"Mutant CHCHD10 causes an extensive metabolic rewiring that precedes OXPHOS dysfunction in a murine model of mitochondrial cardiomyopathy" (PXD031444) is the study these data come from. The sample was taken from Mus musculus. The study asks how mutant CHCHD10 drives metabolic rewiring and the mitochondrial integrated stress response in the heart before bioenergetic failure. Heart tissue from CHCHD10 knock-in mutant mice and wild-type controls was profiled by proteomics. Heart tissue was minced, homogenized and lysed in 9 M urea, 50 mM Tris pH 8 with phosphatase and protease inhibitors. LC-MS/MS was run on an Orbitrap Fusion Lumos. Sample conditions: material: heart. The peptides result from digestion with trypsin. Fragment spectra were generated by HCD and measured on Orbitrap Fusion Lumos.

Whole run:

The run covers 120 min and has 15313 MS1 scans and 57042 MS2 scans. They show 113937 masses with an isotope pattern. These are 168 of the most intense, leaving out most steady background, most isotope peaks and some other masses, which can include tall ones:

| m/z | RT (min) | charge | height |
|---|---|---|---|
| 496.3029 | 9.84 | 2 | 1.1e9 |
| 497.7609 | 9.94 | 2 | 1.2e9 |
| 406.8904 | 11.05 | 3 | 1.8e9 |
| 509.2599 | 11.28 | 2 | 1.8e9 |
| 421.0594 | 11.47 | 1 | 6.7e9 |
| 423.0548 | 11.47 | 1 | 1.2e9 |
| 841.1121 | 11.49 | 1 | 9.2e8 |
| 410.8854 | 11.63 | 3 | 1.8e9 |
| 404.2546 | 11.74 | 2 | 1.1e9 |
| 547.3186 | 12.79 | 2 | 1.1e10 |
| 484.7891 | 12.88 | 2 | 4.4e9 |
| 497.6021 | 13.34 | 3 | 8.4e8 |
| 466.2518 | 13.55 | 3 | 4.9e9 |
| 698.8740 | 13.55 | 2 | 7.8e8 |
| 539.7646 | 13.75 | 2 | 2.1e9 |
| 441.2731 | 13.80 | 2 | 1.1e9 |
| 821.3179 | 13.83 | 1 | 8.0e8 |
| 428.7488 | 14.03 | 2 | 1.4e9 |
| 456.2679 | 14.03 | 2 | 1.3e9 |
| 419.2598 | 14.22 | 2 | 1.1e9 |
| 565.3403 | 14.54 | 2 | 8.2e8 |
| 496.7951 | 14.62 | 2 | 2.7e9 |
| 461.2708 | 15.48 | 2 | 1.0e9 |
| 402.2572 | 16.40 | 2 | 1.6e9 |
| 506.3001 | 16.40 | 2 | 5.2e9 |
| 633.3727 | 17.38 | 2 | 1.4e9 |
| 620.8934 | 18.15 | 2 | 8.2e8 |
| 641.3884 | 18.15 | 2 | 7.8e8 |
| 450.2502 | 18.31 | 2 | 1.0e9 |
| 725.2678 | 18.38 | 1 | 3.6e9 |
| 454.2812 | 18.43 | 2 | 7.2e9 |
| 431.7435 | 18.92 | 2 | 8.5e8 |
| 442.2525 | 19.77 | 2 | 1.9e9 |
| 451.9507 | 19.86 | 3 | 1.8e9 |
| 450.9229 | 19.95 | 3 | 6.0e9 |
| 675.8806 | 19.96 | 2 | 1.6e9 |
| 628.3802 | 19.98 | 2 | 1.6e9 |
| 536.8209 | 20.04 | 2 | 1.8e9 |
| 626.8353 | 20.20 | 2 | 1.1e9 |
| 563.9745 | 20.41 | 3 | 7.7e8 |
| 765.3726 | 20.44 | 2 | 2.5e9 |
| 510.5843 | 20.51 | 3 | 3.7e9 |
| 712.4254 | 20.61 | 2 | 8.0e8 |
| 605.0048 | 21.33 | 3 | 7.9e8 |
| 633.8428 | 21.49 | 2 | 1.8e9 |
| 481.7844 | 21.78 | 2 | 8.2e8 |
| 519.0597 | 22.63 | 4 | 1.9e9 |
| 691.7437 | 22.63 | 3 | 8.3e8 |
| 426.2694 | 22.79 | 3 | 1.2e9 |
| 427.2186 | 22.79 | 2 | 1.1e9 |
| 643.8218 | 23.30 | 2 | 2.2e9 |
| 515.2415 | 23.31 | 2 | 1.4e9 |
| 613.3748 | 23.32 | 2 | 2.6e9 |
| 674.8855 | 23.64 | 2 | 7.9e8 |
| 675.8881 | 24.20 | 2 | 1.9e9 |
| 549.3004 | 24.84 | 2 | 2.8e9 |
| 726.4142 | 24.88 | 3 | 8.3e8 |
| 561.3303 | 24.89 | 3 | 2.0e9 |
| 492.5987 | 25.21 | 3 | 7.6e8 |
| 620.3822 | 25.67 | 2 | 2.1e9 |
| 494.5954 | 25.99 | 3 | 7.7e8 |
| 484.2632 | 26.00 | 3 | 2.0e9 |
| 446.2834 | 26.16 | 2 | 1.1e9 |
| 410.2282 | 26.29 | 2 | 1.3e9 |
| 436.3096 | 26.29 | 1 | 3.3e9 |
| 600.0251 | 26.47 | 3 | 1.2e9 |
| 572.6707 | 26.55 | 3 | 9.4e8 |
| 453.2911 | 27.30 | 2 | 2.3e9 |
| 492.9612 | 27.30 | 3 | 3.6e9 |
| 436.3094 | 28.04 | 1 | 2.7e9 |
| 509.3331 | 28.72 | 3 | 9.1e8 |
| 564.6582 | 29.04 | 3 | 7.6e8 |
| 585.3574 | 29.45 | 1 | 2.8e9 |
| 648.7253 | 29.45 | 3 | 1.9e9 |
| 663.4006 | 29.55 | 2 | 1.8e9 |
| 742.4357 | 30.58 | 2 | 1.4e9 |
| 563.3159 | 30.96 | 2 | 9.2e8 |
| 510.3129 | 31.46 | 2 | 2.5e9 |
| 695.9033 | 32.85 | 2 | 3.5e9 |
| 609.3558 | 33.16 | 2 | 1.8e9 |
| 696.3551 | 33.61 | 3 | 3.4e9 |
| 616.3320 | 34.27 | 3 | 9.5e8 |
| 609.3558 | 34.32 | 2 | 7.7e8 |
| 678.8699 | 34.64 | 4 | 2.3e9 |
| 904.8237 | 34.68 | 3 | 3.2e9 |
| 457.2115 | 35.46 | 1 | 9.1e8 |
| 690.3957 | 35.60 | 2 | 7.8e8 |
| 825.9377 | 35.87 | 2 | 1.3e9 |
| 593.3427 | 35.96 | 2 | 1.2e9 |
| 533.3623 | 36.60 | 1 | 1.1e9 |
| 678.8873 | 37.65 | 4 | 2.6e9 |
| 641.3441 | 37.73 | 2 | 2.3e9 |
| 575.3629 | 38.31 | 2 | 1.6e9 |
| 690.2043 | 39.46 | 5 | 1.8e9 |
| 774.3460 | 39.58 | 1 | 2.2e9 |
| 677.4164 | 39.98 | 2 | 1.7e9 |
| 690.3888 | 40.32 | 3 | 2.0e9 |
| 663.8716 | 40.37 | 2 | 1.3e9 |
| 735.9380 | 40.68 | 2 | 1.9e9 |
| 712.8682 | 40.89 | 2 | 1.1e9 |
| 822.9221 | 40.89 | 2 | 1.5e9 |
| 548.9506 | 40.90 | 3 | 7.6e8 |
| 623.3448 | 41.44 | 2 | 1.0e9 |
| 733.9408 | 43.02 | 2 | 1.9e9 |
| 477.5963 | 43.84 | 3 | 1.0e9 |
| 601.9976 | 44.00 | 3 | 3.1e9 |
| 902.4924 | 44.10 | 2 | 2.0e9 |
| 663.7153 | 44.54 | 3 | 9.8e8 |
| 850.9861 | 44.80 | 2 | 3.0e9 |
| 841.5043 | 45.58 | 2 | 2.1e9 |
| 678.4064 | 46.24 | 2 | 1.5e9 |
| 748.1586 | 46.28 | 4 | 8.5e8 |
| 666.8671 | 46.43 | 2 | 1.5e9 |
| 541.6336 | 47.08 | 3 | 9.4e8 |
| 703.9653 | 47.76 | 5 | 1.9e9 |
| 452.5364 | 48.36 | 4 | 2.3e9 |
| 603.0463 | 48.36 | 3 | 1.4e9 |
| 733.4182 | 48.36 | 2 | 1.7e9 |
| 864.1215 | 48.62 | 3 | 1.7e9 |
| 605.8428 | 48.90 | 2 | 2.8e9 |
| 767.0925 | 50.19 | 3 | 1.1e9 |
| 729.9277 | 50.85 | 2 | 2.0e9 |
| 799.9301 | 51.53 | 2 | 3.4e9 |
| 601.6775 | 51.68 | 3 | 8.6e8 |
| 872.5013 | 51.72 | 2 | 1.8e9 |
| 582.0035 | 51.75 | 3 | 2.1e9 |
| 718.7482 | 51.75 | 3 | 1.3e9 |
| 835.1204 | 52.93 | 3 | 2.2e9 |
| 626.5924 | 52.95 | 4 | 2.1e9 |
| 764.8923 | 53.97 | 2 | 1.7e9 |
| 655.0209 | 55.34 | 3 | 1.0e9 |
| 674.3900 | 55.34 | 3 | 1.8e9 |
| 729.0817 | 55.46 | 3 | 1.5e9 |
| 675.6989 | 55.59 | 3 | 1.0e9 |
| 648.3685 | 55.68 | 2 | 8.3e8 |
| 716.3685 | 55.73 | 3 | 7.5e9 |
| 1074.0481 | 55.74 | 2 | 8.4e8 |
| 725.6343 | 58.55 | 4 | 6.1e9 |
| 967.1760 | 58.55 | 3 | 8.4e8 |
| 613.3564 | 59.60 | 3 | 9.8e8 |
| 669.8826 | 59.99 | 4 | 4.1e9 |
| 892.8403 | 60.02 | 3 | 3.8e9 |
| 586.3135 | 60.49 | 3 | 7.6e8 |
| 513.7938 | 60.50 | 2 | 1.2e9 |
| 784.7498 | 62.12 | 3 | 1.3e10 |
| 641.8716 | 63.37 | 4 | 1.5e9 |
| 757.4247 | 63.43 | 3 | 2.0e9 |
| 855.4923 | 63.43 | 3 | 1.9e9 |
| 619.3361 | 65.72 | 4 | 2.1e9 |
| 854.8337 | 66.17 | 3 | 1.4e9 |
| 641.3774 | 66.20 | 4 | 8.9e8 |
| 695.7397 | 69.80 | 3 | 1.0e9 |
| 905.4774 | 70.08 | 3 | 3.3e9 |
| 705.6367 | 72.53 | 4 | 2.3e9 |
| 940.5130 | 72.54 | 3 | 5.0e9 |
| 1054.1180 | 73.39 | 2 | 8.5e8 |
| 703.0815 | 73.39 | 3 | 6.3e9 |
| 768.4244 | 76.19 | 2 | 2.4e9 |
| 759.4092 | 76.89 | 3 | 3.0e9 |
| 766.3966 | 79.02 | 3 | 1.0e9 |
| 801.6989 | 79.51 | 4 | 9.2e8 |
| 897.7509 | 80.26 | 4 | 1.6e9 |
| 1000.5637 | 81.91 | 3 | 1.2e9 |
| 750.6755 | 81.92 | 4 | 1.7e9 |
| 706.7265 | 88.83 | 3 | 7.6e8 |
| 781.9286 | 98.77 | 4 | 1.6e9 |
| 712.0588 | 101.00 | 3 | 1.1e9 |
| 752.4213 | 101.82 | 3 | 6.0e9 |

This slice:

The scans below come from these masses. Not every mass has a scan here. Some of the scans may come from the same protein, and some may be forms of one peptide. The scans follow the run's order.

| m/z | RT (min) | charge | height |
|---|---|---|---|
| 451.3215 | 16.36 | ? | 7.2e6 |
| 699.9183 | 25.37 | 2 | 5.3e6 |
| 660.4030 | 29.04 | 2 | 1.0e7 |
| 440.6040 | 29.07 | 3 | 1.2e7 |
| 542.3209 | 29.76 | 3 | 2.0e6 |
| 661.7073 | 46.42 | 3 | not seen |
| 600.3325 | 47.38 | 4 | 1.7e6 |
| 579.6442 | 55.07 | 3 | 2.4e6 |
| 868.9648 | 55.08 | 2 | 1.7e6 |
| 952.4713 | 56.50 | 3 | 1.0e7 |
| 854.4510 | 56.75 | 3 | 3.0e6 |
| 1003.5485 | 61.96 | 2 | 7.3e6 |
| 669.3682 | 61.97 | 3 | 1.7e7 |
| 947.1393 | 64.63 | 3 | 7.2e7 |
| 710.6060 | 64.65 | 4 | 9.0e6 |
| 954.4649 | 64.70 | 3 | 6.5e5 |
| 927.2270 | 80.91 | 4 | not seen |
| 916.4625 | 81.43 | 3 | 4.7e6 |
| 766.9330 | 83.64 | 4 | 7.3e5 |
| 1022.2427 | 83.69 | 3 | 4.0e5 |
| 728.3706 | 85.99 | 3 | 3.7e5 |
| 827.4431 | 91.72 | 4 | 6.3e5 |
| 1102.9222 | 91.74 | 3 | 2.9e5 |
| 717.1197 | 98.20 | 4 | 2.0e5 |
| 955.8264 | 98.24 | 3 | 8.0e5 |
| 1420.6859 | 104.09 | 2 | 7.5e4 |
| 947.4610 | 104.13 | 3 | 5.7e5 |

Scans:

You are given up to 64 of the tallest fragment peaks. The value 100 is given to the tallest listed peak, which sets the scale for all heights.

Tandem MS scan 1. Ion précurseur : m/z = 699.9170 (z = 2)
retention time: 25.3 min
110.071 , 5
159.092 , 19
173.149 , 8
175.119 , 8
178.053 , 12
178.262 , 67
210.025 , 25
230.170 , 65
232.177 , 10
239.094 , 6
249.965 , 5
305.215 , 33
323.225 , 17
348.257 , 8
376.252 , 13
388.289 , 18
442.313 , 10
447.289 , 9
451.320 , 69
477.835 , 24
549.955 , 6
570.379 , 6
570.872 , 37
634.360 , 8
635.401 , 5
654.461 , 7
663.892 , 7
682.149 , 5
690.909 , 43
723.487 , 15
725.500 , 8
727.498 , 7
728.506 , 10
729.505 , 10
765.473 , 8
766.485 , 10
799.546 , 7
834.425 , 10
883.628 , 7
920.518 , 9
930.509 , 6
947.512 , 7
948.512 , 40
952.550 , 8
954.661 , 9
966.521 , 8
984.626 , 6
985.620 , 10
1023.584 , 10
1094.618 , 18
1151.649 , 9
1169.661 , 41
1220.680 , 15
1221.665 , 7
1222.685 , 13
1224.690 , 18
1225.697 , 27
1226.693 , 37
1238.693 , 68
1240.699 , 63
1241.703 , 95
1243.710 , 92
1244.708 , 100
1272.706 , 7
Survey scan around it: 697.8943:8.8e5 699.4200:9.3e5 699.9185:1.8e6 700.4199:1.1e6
Candidate: not identified

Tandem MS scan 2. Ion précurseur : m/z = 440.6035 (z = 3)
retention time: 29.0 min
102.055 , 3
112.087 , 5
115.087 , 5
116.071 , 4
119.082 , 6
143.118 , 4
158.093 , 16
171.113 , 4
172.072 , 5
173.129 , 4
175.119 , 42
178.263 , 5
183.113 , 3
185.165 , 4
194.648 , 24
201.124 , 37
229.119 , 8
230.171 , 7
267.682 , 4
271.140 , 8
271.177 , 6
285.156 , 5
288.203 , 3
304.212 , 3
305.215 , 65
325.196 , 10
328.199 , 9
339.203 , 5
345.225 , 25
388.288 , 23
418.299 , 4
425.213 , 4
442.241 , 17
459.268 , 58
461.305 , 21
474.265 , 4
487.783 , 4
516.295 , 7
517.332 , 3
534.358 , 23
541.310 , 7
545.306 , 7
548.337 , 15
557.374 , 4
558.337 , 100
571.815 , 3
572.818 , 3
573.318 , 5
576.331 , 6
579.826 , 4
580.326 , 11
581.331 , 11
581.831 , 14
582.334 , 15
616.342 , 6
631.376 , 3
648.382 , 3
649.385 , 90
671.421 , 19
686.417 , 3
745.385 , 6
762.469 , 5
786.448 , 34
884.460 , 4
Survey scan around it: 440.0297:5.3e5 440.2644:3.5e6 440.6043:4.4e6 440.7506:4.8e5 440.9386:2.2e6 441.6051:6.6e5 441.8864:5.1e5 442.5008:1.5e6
Candidate: TK(+304.21)DIVNGLR
Chance of being right: 99%
Protein: F-actin-capping protein subunit beta (Capzb, P47757)
Ion assignments:
immonium R-NH3 112.087
int. GL-CO 143.118
y1-NH3 158.093
int. GL 171.113
int. NG 172.072
y1 175.119
int. DI-CO 201.124
int. DI 229.119
b2++ 267.682
int. VNG 271.140
y2-NH3 271.177
int. NGL 285.156
y2 288.203
intact tag 305.215
b3++ 325.196
y3-NH3 328.199
y3 345.225
y4-NH3 442.241
y4 459.268
b2-NH3 517.332
b2 534.358
y5-NH3 541.310
int. K(+304.21)D 548.337
y5 558.337
b3-H2O 631.376
b3 649.385
y6 671.421
b4 762.469
y7 786.448

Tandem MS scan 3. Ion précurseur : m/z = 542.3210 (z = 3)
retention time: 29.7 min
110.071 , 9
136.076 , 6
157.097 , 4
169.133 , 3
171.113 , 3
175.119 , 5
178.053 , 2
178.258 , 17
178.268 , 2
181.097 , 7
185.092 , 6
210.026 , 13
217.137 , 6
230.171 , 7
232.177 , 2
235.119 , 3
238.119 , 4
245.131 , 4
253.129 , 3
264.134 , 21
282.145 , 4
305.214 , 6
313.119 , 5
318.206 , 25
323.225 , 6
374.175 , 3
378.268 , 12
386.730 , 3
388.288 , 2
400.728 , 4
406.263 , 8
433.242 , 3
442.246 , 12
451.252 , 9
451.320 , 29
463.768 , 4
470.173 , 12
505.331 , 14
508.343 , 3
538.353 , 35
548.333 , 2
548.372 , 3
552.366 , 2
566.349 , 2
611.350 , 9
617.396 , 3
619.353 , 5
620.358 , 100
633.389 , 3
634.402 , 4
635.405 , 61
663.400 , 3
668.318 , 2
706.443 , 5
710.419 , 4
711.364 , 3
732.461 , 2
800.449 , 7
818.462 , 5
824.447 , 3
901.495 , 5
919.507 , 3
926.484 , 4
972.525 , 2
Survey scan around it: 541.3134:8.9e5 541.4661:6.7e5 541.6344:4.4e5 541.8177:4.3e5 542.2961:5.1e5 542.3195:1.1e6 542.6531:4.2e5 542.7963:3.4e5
Candidate: (+304.21)-TVDPTTAPSK(+304.21)
Chance of being right: 99%
Protein: Lysophosphatidic acid phosphatase type 6 (Acp6, Q8BP40)
Ion assignments:
int. PS-CO 157.097
int. PS 185.092
intact tag 305.214
y3++ 318.206
a1 378.268
b1 406.263
y1 451.320
b2 505.331
y2 538.353
y3-H2O 617.396
b3 620.358
y3 635.405
y4 706.443
b5-H2O 800.449
b5 818.462
b6-H2O 901.495
b6 919.507
b7-H2O 972.525

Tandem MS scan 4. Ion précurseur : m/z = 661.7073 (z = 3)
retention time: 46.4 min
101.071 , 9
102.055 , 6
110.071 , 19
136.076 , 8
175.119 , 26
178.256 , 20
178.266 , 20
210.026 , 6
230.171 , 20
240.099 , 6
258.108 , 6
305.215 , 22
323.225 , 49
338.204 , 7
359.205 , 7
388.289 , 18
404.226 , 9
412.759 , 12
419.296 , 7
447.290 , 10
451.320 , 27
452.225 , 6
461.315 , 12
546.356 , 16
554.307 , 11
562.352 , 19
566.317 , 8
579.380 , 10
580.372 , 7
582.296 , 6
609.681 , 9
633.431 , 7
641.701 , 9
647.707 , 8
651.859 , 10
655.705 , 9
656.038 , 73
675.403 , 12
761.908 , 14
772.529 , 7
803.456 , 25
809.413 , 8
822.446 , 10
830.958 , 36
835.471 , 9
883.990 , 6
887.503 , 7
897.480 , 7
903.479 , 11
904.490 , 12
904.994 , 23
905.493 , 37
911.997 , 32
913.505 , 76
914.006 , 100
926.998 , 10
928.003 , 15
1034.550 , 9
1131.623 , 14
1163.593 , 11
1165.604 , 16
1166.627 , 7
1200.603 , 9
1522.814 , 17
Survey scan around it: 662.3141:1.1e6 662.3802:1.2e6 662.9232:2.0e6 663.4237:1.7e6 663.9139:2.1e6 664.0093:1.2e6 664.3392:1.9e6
Candidate: not identified

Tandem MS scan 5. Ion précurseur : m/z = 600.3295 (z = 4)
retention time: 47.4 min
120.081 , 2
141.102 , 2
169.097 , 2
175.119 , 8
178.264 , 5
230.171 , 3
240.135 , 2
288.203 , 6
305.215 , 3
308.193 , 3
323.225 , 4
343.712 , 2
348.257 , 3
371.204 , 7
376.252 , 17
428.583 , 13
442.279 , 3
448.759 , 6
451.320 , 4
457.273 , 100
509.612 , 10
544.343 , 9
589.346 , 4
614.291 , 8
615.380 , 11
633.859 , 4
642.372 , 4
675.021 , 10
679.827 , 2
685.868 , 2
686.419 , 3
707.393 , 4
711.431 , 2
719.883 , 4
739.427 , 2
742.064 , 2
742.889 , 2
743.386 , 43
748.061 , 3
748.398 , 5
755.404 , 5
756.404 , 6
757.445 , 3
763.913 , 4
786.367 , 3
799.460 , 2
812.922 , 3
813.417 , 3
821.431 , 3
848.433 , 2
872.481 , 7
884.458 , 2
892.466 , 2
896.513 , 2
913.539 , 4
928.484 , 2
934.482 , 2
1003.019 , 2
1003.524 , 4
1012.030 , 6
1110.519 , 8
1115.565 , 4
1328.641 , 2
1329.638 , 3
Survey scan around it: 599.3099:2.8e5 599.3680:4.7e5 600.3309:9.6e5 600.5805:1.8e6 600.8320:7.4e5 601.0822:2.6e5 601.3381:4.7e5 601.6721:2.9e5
Candidate: (+304.21)-APAAAADAGDVRDPARFPGLR
Chance of being right: 99%
Protein: Uncharacterized protein C1orf198 homolog (Q8C3W1)
Ion assignments:
immonium F 120.081
int. PA-CO 141.102
int. PA 169.097
y1 175.119
int. PAA 240.135
y2 288.203
intact tag 305.215
a1 348.257
int. DVR 371.204
b1 376.252
y11+++ 428.583
y4 442.279
y8-NH3++ 448.759
y8++ 457.273
y14+++ 509.612
b3 544.343
y5 589.346
b4 615.380
y11-NH3++ 633.859
y11++ 642.372
y20+++ 675.021
b12++ 685.868
b5 686.419
y13-NH3++ 719.883
b20+++ 742.064
b13++ 743.386
y14-NH3++ 755.404
y14++ 763.913
y7-NH3 799.460
y15-NH3++ 812.922
y15-NH3++ 13C 813.417
y15++ 821.431
y16-NH3++ 848.433
b7 872.481
y17++ 892.466
y8-NH3 896.513
y8 913.539
y20-H2O++ 1003.019
y20-NH3++ 1003.524
y20++ 1012.030
b10 1115.565

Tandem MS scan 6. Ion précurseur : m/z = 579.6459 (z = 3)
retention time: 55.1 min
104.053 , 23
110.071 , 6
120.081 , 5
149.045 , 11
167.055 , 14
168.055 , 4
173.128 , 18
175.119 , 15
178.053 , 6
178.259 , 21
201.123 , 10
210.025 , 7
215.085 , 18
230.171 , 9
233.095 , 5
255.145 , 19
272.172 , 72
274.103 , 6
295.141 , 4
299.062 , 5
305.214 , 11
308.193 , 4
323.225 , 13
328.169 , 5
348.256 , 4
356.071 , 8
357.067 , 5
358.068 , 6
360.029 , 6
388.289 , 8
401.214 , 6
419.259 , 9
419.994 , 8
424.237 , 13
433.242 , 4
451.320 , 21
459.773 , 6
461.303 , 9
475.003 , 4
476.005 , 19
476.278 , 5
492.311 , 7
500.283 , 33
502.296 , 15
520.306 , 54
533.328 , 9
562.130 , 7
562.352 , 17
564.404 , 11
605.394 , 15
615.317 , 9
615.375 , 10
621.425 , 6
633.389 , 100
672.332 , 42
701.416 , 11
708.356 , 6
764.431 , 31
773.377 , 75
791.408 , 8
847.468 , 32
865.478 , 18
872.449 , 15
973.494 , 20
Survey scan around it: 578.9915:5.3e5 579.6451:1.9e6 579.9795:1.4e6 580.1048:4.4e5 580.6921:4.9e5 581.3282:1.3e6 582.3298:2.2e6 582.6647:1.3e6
Candidate: (+304.21)-GGTLMTVTGDVEPR
Chance of being right: 99%
Protein: Cleavage stimulation factor subunit 2 (Cstf2, Q8BIQ5)
Ion assignments:
immonium M 104.053
int. TV-CO 173.128
y1 175.119
int. TV 201.123
int. MT-H2O 215.085
int. MT 233.095
y2-NH3 255.145
y2 272.172
int. TGD 274.103
intact tag 305.214
y3 401.214
b2 419.259
a3 492.311
y4 500.283
b3-H2O 502.296
b3 520.306
a4 605.394
b4-H2O 615.375
b4 633.389
y6 672.332
b5 764.431
y7 773.377
b6-H2O 847.468
b6 865.478
y8 872.449
y9 973.494

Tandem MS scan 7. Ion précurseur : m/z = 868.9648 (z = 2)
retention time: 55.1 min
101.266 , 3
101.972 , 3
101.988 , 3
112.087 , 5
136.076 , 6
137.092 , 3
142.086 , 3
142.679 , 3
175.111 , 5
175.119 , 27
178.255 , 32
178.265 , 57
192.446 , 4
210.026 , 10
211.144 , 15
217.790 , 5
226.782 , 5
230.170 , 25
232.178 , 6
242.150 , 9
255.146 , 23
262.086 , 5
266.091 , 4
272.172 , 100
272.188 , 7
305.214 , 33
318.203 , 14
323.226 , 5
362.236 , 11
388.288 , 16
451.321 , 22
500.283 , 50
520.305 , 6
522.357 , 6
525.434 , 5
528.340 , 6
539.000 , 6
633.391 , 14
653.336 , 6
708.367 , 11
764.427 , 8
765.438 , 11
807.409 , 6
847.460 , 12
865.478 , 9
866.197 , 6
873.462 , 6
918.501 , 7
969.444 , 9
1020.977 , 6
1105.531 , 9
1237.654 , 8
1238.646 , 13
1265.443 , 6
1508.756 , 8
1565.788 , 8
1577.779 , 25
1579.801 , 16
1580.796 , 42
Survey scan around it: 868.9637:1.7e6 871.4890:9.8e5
The same neutral mass as scan 6, at another charge and at about the same time. The peaks in common include that scan's b3, b4, b5, b6, y1, y2 and y4.
Candidate: (+304.21)-GGTLMTVTGDVEPR
Chance of being right: 99%
Protein: Cleavage stimulation factor subunit 2 (Cstf2, Q8BIQ5)
Ion assignments:
immonium R-NH3 112.087
y1 175.119
y2-NH3 255.146
y2 272.172
intact tag 305.214
b1 362.236
y4 500.283
b3 520.305
b4 633.391
b5 764.427
b6-H2O 847.460
b6 865.478
b10 1237.654

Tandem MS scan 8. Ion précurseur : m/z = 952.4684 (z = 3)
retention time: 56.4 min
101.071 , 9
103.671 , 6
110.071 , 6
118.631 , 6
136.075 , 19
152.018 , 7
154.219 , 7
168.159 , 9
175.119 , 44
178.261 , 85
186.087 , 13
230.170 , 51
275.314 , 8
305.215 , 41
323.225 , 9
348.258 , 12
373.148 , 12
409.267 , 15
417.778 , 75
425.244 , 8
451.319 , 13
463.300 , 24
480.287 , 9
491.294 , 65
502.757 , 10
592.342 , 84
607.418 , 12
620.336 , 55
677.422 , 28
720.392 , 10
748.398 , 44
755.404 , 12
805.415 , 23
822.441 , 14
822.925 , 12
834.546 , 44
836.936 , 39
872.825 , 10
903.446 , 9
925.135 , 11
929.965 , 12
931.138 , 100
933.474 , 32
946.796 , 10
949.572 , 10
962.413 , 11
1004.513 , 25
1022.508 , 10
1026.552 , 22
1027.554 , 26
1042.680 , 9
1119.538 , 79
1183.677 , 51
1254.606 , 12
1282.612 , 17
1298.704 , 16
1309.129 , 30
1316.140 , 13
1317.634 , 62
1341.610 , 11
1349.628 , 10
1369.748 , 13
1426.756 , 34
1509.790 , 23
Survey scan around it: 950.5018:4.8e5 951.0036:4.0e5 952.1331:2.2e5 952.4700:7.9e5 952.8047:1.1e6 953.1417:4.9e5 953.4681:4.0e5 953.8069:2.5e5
Candidate: (+304.21)-WEQGQADYM(+15.99)GADSFDNIK(+304.21)R
Chance of being right: 99%
Protein: Glycogenin-1 (Gyg1, Q9R062)
Ion assignments:
immonium Q 101.071
immonium Y 136.075
y1 175.119
int. QG 186.087
intact tag 305.215
y4-NH3++ 409.267
y4++ 417.778
a1 463.300
b1 491.294
y7++ 592.342
y2 607.418
b2 620.336
b3 748.398
b4 805.415
y4 834.546
parent-CH4SO+++ 931.138
b5 933.474
parent-NH3+++ 946.796
y5 949.572
b6 1004.513
b7 1119.538
y7 1183.677
a8 1254.606
b8 1282.612
y8 1298.704
y9 1369.748
y10 1426.756
y11-CH4SO 1509.790

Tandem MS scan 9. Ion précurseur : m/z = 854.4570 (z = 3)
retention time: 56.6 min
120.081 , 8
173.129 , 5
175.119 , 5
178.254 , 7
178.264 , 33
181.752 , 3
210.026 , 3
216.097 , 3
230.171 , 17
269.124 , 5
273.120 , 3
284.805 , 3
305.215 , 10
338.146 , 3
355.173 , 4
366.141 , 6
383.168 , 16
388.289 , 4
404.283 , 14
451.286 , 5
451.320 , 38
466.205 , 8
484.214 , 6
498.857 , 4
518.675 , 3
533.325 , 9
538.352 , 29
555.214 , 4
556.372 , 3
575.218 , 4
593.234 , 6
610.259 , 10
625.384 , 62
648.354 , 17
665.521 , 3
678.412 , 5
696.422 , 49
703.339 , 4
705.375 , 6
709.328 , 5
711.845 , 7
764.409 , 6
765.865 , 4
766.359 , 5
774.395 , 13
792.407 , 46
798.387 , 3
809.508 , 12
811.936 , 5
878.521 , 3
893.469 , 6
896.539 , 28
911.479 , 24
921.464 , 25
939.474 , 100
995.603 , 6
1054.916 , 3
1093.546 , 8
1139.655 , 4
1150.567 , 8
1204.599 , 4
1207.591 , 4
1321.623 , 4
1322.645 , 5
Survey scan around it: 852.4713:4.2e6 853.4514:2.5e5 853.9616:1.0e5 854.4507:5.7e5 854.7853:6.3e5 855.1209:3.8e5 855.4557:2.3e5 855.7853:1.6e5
Candidate: (+304.21)-VEDGSFPGGGNTGSVSLASSK(+304.21)
Chance of being right: 90%
Protein: Protein enabled homolog (Enah, E9QKR1)
Ion assignments:
immonium F 120.081
int. NT 216.097
int. PGGG 269.124
int. GNT 273.120
intact tag 305.215
int. PGGGN 383.168
b1 404.283
y1 451.320
int. PGGGNT 484.214
b2 533.325
y2 538.352
y3 625.384
b3 648.354
y4-H2O 678.412
y4 696.422
b4 705.375
a5 764.409
b5-H2O 774.395
b5 792.407
y5 809.508
y15++ 811.936
y6-H2O 878.521
y6 896.539
a6 911.479
b6-H2O 921.464
b6 939.474
y7 995.603
b8 1093.546
y9 1139.655
b9 1150.567
b10 1207.591
b11 1321.623

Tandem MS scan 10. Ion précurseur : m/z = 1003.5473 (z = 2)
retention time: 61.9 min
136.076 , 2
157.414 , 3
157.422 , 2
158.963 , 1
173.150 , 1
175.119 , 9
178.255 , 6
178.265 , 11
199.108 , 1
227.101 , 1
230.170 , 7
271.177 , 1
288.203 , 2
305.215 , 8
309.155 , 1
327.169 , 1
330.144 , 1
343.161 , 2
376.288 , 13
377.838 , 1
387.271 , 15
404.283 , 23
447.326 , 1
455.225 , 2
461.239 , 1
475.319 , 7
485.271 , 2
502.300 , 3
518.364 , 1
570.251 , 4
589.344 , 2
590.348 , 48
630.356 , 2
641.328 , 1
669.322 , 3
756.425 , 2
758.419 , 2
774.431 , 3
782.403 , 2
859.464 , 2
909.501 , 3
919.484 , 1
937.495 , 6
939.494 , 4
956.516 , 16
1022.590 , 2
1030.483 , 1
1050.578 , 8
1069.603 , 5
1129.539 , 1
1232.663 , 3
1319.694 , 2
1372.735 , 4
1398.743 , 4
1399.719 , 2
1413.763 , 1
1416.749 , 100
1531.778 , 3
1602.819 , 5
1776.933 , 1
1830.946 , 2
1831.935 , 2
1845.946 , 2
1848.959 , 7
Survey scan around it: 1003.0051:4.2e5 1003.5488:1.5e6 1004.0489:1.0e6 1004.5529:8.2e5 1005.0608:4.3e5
Candidate: (+304.21)-VADPSYLPTQQDVLR
Chance of being right: 99%
Protein: Guanine nucleotide-binding protein G(q) subunit alpha (Gnaq, P21279)
Ion assignments:
immonium Y 136.076
y1 175.119
int. PT 199.108
y2-NH3 271.177
y2 288.203
intact tag 305.215
int. PTQ-H2O 309.155
int. PTQ 327.169
int. QDV 343.161
a1 376.288
y3 387.271
b1 404.283
a2 447.326
int. PTQQ 455.225
int. PSYL 461.239
b2 475.319
y4-NH3 485.271
y4 502.300
int. PTQQD 570.251
b3 590.348
y5 630.356
int. PTQQDV 669.322
b5-H2O 756.425
y6 758.419
b5 774.431
y7 859.464
a6 909.501
b6-H2O 919.484
b6 937.495
y8-NH3 939.494
y8 956.516
a7 1022.590
b7 1050.578
y9 1069.603
y10 1232.663
y11 1319.694
y12-H2O 1398.743
y12-NH3 1399.719
y12 1416.749
y13 1531.778
y14 1602.819

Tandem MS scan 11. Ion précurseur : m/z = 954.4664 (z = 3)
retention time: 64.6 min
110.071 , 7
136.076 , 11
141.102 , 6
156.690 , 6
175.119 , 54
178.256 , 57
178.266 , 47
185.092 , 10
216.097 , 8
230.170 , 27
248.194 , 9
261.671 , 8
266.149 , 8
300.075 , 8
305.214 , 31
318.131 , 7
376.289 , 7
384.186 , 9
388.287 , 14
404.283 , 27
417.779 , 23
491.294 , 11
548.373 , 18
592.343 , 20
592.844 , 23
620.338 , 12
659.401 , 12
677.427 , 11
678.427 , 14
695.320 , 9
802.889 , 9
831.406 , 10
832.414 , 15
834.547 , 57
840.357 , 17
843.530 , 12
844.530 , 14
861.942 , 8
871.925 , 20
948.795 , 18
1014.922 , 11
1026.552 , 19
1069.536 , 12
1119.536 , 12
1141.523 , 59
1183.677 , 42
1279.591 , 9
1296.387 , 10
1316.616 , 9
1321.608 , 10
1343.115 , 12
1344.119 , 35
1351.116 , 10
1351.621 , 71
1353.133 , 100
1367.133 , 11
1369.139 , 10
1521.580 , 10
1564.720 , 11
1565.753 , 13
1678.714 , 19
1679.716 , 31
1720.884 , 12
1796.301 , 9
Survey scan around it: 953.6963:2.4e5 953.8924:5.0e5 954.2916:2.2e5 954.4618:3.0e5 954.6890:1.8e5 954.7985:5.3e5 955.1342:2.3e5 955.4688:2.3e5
Candidate: (+304.21)-WEQGQADYMGADSFDNIK(+304.21)R with a sodium ion in place of a proton (+21.982 Da); the site is not settled
Chance of being right: 40%
Protein: Glycogenin-1 (Gyg1, Q9R062), if the peptide is right
Ion assignments:
immonium Y 136.076
y1 175.119
intact tag 305.214
y4++ 417.779
b1 491.294
y7++ 592.343
y7++ 13C 592.844
b2 620.338
y4 834.547
parent-NH3+++ 948.795
b7 1141.523
y7 1183.677
b12 1678.714
b12 13C 1679.716

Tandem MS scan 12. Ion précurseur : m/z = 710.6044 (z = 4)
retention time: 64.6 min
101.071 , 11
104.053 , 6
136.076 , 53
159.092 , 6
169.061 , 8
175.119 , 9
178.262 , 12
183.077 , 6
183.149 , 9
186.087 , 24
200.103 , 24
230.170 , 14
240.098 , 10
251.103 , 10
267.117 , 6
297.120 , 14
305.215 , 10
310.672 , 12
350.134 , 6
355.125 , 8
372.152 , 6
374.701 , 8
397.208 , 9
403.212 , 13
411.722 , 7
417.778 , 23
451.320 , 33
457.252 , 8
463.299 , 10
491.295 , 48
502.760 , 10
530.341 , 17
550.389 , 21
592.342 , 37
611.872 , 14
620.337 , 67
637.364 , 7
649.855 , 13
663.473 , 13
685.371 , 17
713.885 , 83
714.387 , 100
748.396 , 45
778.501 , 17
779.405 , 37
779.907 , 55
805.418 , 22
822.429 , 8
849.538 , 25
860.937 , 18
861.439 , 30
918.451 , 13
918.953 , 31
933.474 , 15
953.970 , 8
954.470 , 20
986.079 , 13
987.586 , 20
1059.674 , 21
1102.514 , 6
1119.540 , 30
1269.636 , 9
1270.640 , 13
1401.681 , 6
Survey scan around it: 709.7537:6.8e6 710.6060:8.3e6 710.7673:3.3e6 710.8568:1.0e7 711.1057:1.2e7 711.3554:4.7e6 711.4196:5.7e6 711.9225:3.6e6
Against scan 8, this peptide measures about 15.99 Da lighter. The peaks in common include scan 8's b2, b3, b4, b5, b7, y1, y4++ and y7++.
Candidate: (+304.21)-WEQGQADYMGADSFDNIK(+304.21)R
Chance of being right: 99%
Protein: Glycogenin-1 (Gyg1, Q9R062)
Ion assignments:
immonium Q 101.071
immonium M 104.053
immonium Y 136.076
immonium W 159.092
y1 175.119
int. QG 186.087
int. QA 200.103
intact tag 305.215
int. ADY 350.134
int. GQAD 372.152
y4++ 417.778
y9+++ 457.252
a1 463.299
b1 491.295
y7++ 592.342
b2 620.337
y8++ 649.855
y9++ 685.371
y10++ 713.885
y10++ 13C 714.387
b3 748.396
y11++ 779.405
y11++ 13C 779.907
b4 805.418
y12++ 860.937
y12++ 13C 861.439
y13++ 918.451
b5 933.474
y14++ 953.970
b7-NH3 1102.514
b7 1119.540

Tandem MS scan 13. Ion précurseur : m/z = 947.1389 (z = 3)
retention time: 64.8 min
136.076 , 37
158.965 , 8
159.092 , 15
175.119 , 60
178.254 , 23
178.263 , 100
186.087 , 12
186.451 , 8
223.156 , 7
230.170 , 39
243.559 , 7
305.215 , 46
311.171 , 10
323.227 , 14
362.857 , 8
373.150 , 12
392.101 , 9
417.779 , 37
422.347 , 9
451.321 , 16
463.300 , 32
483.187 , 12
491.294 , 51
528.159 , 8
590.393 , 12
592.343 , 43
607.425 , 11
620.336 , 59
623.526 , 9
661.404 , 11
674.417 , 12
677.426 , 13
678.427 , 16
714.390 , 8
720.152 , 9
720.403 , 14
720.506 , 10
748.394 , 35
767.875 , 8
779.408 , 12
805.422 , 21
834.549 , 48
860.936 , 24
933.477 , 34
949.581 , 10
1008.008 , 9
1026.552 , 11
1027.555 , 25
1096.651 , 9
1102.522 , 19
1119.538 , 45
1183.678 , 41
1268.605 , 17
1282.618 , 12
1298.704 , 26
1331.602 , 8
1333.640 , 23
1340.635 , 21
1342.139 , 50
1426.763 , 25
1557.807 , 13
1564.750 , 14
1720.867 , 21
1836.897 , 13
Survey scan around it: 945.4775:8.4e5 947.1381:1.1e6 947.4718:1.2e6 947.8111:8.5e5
The same neutral mass as scan 12, at another charge and at about the same time. Recurring here: that scan's b4, b5, b7, y1, y4++, y7++, y11++ and y12++.
Candidate: (+304.21)-WEQGQADYMGADSFDNIK(+304.21)R
Chance of being right: 99%
Protein: Glycogenin-1 (Gyg1, Q9R062)
Ion assignments:
immonium Y 136.076
immonium W 159.092
y1 175.119
int. QG 186.087
intact tag 305.215
y4++ 417.779
a1 463.300
b1 491.294
y2-NH3 590.393
y7++ 592.343
y2 607.425
b2 620.336
a3 720.403
y3 720.506
b3 748.394
y11++ 779.408
b4 805.422
y4 834.549
y12++ 860.936
b5 933.477
y5 949.581
y6 1096.651
b7-NH3 1102.522
b7 1119.538
y7 1183.678
y8 1298.704
y10 1426.763
y11 1557.807
y12 1720.867

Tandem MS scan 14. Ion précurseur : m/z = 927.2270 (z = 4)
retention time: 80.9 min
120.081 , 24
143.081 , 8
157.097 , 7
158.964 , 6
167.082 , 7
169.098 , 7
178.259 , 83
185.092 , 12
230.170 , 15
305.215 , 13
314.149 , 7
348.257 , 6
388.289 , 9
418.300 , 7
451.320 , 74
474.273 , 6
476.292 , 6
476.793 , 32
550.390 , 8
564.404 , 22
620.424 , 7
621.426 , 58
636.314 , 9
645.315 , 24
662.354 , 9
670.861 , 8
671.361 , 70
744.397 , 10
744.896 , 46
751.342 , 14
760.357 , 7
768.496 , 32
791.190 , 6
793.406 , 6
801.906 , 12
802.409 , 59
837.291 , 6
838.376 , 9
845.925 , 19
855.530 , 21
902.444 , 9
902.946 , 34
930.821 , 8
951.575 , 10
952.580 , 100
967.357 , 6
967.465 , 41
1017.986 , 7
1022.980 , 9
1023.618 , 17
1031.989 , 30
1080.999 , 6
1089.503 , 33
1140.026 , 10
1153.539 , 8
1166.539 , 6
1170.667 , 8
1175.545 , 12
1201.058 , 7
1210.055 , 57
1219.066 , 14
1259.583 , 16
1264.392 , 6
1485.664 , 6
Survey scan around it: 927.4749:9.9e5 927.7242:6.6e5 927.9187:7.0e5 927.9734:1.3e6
Candidate: (+304.21)-SEDDSAK(+304.21)FDSNEEDTASVFAPSFGLK(+304.21)
Chance of being right: 90%
Protein: DNA topoisomerase 2-beta (Top2b, Q64511)
Ion assignments:
immonium F 120.081
int. PS-CO 157.097
int. PS-H2O 167.082
int. AP 169.098
int. PS 185.092
intact tag 305.215
y1 451.320
y6++ 476.793
y2 564.404
y3 621.426
b3 636.314
b7-H2O++ 662.354
b7++ 671.361
b8++ 744.896
b4 751.342
y4 768.496
b9-H2O++ 793.406
b9++ 802.409
b5 838.376
b10++ 845.925
y5 855.530
b11++ 902.946
y6 952.580
b12++ 967.465
b13-H2O++ 1022.980
y7 1023.618
b13++ 1031.989
b14-NH3++ 1080.999
b14++ 1089.503
b15++ 1140.026
b16-H2O++ 1166.539
b16++ 1175.545
b17-H2O++ 1210.055
b17++ 1219.066
b18-H2O++ 1259.583

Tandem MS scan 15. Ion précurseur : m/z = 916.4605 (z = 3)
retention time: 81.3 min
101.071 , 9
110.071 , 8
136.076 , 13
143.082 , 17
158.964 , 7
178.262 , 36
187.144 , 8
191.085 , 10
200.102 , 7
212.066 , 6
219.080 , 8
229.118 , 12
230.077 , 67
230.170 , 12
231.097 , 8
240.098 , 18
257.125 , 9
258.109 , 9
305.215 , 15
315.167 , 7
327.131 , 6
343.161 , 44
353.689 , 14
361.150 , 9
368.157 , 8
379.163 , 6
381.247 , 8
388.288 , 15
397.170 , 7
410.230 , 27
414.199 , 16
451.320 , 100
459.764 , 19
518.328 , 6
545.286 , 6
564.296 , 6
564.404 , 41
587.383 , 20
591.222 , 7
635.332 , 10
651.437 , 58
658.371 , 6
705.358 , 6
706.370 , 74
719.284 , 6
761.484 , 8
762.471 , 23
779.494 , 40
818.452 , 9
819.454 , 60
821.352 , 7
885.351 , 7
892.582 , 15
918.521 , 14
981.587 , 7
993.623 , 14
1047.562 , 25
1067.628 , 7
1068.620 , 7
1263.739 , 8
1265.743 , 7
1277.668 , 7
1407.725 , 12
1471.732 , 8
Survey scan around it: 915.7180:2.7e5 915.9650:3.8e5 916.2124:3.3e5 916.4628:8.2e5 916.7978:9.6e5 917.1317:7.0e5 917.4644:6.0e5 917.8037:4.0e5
Candidate: DNLAQQSFNMEQANYTIQSLK(+304.21)
Chance of being right: 90%
Protein: Charged multivesicular body protein 5 (Chmp5, Q9D7S9)
Ion assignments:
immonium Q 101.071
immonium Y 136.076
int. AQ 200.102
b2-H2O 212.066
b2 230.077
int. EQ-H2O 240.098
int. QQ 257.125
int. EQ 258.109
intact tag 305.215
a3 315.167
b3 343.161
int. NYT-H2O 361.150
int. NYT 379.163
y4-H2O++ 381.247
b4-NH3 397.170
b4 414.199
y1 451.320
y2 564.404
y3 651.437
y4-H2O 761.484
y4-NH3 762.471
y4 779.494
y5 892.582
y6 993.623

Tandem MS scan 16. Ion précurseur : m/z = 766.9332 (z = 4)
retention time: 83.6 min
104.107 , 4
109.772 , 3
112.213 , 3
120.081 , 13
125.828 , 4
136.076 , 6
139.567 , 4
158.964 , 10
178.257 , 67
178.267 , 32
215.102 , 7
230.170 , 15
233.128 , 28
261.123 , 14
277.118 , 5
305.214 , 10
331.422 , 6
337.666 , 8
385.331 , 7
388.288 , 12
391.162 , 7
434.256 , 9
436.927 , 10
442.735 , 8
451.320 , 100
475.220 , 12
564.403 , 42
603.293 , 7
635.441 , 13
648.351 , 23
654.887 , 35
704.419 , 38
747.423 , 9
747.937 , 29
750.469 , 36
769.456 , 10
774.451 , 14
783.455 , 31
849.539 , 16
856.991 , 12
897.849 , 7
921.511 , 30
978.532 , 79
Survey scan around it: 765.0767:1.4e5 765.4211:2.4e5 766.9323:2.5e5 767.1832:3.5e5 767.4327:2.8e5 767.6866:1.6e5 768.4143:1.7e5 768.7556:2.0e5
Candidate: (+304.21)-EVDVEK(+304.21)VSAFENPYVDAIK(+304.21)
Chance of being right: 99%
Protein: Guanine nucleotide-binding protein G(q) subunit alpha (Gnaq, P21279)
Ion assignments:
immonium F 120.081
immonium Y 136.076
int. VD 215.102
int. PY-CO 233.128
int. PY 261.123
int. FE 277.118
intact tag 305.214
int. FEN 391.162
b1 434.256
y1 451.320
int. PYVD 475.220
y2 564.403
y3 635.441
b3 648.351
b6++ 654.887
b7++ 704.419
b4 747.423
b8++ 747.937
y4 750.469
b9-H2O++ 774.451
b9++ 783.455
y5 849.539
b10++ 856.991
b11++ 921.511
b12++ 978.532

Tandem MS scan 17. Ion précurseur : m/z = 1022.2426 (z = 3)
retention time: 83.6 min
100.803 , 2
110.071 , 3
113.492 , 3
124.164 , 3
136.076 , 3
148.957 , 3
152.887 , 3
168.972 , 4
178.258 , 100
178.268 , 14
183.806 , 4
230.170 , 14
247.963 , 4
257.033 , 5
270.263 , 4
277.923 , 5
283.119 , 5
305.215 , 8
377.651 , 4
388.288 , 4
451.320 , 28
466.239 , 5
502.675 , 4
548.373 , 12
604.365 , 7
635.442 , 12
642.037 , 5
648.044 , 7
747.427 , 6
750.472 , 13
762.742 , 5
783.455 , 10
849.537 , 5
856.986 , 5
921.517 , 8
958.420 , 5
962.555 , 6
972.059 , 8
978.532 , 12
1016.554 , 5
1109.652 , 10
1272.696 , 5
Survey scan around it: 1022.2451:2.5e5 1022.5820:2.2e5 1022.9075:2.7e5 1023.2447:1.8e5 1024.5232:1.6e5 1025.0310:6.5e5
The same neutral mass as scan 16, in a different charge state and at about the same time. Shared peaks include scan 16's b9++, b10++, b11++, b12++, y1, y3, y4 and y5.
Candidate: (+304.21)-EVDVEK(+304.21)VSAFENPYVDAIK(+304.21)
Chance of being right: 99%
Protein: Guanine nucleotide-binding protein G(q) subunit alpha (Gnaq, P21279)
Ion assignments:
immonium Y 136.076
intact tag 305.215
y1 451.320
y3 635.442
b4 747.427
y4 750.472
b9++ 783.455
y5 849.537
b10++ 856.986
b11++ 921.517
b12++ 978.532
parent-NH3+++ 1016.554
y7 1109.652

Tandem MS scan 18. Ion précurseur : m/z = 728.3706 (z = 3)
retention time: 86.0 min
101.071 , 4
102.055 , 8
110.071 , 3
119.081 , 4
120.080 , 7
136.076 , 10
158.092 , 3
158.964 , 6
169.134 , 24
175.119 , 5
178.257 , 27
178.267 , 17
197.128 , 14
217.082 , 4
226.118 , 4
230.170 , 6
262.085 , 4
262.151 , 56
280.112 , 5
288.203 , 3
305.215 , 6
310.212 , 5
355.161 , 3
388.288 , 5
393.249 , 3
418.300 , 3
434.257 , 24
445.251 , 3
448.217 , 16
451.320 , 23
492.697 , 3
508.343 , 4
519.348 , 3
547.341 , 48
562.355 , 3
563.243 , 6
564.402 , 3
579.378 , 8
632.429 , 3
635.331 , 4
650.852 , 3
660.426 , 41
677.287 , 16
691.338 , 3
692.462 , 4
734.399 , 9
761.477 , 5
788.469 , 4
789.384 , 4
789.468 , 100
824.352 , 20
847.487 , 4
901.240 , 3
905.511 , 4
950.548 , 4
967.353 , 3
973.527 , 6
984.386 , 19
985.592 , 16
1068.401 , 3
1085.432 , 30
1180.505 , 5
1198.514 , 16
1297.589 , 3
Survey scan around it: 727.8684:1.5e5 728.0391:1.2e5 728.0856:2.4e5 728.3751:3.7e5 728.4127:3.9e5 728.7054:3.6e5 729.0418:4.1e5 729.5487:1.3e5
Candidate: (+304.21)-ELIEPVLTC(+57.02)FNDADSR
Chance of being right: 99%
Protein: Protein VAC14 homolog (Vac14, Q80WQ2)
Ion assignments:
immonium E 102.055
immonium F 120.080
y1-NH3 158.092
int. PV-CO 169.134
y1 175.119
int. PV 197.128
int. TC(+57.02) 262.085
y2 262.151
intact tag 305.215
int. PVL 310.212
b1 434.257
y4 448.217
y8++ 492.697
a2 519.348
b2 547.341
y5 563.243
a3 632.429
b3 660.426
y6 677.287
a4 761.477
b4 789.468
y7 824.352
y8-NH3 967.353
y8 984.386
b6 985.592
y9-NH3 1068.401
y9 1085.432
y10-H2O 1180.505
y10 1198.514
y11 1297.589
Looks chimeric with: (+304.21)-ENSVLGSIQEELQK(+304.21) (3+, m/z 728.08): y1 451.320, y2 579.378, b3 635.331, y3 692.462, b4 734.399, b5 847.487, y5 950.548

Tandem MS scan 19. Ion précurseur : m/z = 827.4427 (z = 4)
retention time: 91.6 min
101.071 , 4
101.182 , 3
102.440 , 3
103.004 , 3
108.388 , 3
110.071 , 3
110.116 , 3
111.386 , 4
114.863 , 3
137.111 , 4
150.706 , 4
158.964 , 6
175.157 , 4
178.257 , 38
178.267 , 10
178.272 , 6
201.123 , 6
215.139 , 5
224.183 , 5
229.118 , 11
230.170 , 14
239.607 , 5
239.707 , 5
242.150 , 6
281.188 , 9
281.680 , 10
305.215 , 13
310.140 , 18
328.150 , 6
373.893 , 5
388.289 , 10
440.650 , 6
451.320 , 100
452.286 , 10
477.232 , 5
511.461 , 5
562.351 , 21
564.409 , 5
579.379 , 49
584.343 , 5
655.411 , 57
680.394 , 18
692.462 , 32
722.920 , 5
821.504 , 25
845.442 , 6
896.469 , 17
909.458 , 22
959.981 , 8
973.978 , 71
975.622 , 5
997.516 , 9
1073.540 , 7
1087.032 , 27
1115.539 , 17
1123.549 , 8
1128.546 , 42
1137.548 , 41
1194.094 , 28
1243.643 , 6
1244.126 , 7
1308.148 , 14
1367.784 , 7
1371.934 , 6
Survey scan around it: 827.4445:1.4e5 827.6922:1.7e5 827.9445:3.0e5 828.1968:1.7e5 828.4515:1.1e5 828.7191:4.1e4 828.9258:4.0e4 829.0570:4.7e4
Candidate: (+304.21)-FLDTDTIC(+57.02)YRVEEPETLVELQK(+304.21)
Chance of being right: 99%
Protein: ATP synthase mitochondrial F1 complex assembly factor 2 (Atpaf2, Q91YY4)
Ion assignments:
immonium Q 101.071
int. LD-CO 201.123
int. TI 215.139
int. LD 229.118
int. LQ 242.150
y2-NH3++ 281.680
intact tag 305.215
int. PET-H2O 310.140
int. PET 328.150
y1 451.320
b1 452.286
y2-NH3 562.351
y2 579.379
b3 680.394
y3 692.462
y4 821.504
b5 896.469
b12++ 909.458
b13++ 973.978
b6 997.516
b15++ 1087.032
b16-H2O++ 1128.546
b16++ 1137.548
b17++ 1194.094
b19++ 1308.148

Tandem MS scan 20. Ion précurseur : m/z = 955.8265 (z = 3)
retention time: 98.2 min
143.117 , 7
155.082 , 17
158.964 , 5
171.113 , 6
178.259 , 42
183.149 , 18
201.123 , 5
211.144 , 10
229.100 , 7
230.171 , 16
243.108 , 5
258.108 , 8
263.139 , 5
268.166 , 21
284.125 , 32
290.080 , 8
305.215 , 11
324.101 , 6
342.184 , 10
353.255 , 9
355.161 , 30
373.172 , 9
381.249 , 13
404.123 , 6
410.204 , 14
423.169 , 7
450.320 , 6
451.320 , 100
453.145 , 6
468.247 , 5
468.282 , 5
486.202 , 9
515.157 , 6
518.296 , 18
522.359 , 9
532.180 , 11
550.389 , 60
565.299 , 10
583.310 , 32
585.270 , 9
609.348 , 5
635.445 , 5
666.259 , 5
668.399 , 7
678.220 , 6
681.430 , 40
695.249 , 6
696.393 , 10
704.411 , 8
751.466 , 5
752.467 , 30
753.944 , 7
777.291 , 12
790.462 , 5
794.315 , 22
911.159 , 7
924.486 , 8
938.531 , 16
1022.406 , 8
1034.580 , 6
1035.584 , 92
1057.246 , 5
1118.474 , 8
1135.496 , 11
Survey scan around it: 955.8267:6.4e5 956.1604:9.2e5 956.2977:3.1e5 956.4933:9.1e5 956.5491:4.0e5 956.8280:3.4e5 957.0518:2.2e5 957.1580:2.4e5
Candidate: VYC(+57.02)ENQPMLPIGLSDIPGEAMVK(+304.21)
Chance of being right: 99%
Protein: Casein kinase II subunit beta (Csnk2b, P67871)
Ion assignments:
int. IG-CO 143.117
int. PG 155.082
int. IG 171.113
int. LP-CO 183.149
int. LS 201.123
int. LP 211.144
int. PM 229.100
int. NQ 243.108
int. GEA 258.108
b2 263.139
int. PIG 268.166
int. PGE 284.125
int. C(+57.02)E 290.080
intact tag 305.215
int. YC(+57.02) 324.101
int. PML 342.184
int. PGEA 355.161
int. GLSD 373.172
int. LPIG 381.249
int. C(+57.02)EN 404.123
b3 423.169
y1 451.320
int. YC(+57.02)E 453.145
int. PIGLS 468.282
int. PGEAM 486.202
y7++ 518.296
int. C(+57.02)ENQ 532.180
y2 550.389
int. PIGLSD 583.310
int. PGEAMV 585.270
int. PMLPIG 609.348
b5 666.259
y3 681.430
y4 752.467
b6-NH3 777.291
b6 794.315
y6 938.531
b8 1022.406
y7 1035.584
b9-NH3 1118.474
b9 1135.496

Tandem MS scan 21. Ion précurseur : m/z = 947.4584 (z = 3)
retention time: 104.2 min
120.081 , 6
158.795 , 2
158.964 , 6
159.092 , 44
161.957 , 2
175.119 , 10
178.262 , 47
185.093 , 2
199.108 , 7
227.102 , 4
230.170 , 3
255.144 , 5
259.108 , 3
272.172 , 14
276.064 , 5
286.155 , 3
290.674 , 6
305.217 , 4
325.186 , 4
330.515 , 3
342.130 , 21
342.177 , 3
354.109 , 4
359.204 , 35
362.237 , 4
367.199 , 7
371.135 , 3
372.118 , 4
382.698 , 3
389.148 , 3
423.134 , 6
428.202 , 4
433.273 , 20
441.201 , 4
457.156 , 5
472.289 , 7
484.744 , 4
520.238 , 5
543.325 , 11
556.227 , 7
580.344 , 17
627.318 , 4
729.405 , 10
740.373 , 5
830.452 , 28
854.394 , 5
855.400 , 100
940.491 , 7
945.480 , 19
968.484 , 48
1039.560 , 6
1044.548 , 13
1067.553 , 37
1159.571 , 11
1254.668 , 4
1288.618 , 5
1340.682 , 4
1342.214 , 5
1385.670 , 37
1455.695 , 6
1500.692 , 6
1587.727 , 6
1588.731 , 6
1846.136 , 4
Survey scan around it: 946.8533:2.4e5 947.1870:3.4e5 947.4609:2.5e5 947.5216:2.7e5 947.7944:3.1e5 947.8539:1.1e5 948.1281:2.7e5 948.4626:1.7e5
Candidate: (+304.21)-GAFC(+57.02)DLVWSDPEDVDTWAISPR
Chance of being right: 99%
Protein: Serine/threonine-protein phosphatase 6 catalytic subunit (Ppp6c, Q9CQR6)
Ion assignments:
immonium F 120.081
immonium W 159.092
y1 175.119
int. SP 185.093
int. PE-CO 199.108
int. PE 227.102
y2-NH3 255.144
y2 272.172
int. C(+57.02)D 276.064
int. VW 286.155
intact tag 305.217
int. DPE 342.130
y3-NH3 342.177
y3 359.204
b1 362.237
int. C(+57.02)DL 389.148
int. FC(+57.02)D 423.134
b2 433.273
int. PEDV 441.201
int. DPED 457.156
y4 472.289
y5 543.325
int. PEDVD 556.227
b3 580.344
y6 729.405
b4 740.373
y7 830.452
b5 855.400
a6 940.491
y8 945.480
b6 968.484
a7 1039.560
y9 1044.548
b7 1067.553
y10 1159.571
y11 1288.618
y12 1385.670
b10 1455.695
y13 1500.692
y14 1587.727
y14 13C 1588.731

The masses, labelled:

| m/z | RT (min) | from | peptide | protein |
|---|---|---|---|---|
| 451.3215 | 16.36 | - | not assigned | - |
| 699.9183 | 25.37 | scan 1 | not assigned | - |
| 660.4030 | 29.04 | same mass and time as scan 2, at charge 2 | TK(+304.21)DIVNGLR | Capzb |
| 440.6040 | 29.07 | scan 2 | TK(+304.21)DIVNGLR | Capzb |
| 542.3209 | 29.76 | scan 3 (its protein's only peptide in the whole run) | (+304.21)-TVDPTTAPSK(+304.21) | Acp6 (rests on one peptide) |
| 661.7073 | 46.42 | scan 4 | not assigned | - |
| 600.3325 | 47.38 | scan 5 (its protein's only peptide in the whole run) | (+304.21)-APAAAADAGDVRDPARFPGLR | Uncharacterized protein C1orf198 homolog (Q8C3W1) (rests on one peptide) |
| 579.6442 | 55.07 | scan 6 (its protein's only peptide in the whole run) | (+304.21)-GGTLMTVTGDVEPR | Cstf2 (rests on one peptide) |
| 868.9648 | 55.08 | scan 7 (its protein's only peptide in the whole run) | (+304.21)-GGTLMTVTGDVEPR | Cstf2 (rests on one peptide) |
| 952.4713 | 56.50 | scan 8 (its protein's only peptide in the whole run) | (+304.21)-WEQGQADYM(+15.99)GADSFDNIK(+304.21)R | Gyg1 (rests on one peptide) |
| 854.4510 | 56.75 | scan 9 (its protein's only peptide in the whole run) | (+304.21)-VEDGSFPGGGNTGSVSLASSK(+304.21) | Enah (rests on one peptide) |
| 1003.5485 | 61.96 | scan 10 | (+304.21)-VADPSYLPTQQDVLR | Gnaq |
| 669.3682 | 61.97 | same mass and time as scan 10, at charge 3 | (+304.21)-VADPSYLPTQQDVLR | Gnaq |
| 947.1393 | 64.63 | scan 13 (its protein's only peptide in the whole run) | (+304.21)-WEQGQADYMGADSFDNIK(+304.21)R | Gyg1 (rests on one peptide) |
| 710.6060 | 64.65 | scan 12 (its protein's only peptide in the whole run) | (+304.21)-WEQGQADYMGADSFDNIK(+304.21)R | Gyg1 (rests on one peptide) |
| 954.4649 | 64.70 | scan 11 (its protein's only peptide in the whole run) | (+304.21)-WEQGQADYMGADSFDNIK(+304.21)R and a sodium ion in place of a proton (+21.982 Da), position not fixed by the fragments (only a guess) | Gyg1, if the peptide is right (rests on one peptide) |
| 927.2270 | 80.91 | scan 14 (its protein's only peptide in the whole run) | (+304.21)-SEDDSAK(+304.21)FDSNEEDTASVFAPSFGLK(+304.21) | Top2b (rests on one peptide) |
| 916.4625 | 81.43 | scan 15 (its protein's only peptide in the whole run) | DNLAQQSFNMEQANYTIQSLK(+304.21) | Chmp5 (rests on one peptide) |
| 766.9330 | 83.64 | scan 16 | (+304.21)-EVDVEK(+304.21)VSAFENPYVDAIK(+304.21) | Gnaq |
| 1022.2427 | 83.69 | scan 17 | (+304.21)-EVDVEK(+304.21)VSAFENPYVDAIK(+304.21) | Gnaq |
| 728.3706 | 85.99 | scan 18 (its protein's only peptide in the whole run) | (+304.21)-ELIEPVLTC(+57.02)FNDADSR | Vac14 (rests on one peptide) |
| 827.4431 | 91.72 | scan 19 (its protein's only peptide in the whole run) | (+304.21)-FLDTDTIC(+57.02)YRVEEPETLVELQK(+304.21) | Atpaf2 (rests on one peptide) |
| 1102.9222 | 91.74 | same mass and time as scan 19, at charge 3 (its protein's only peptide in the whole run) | (+304.21)-FLDTDTIC(+57.02)YRVEEPETLVELQK(+304.21) | Atpaf2 (rests on one peptide) |
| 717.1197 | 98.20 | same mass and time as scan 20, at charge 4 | VYC(+57.02)ENQPMLPIGLSDIPGEAMVK(+304.21) | Csnk2b |
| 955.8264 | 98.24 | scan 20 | VYC(+57.02)ENQPMLPIGLSDIPGEAMVK(+304.21) | Csnk2b |
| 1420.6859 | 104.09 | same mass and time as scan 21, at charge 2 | (+304.21)-GAFC(+57.02)DLVWSDPEDVDTWAISPR | Ppp6c |
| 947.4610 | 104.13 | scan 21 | (+304.21)-GAFC(+57.02)DLVWSDPEDVDTWAISPR | Ppp6c |

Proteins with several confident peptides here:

- Scans 10, 16 and 17: 2 peptides of Guanine nucleotide-binding protein G(q) subunit alpha (Gnaq, P21279). These scans cover residues 115-133 and 167-181 of its 359 residues.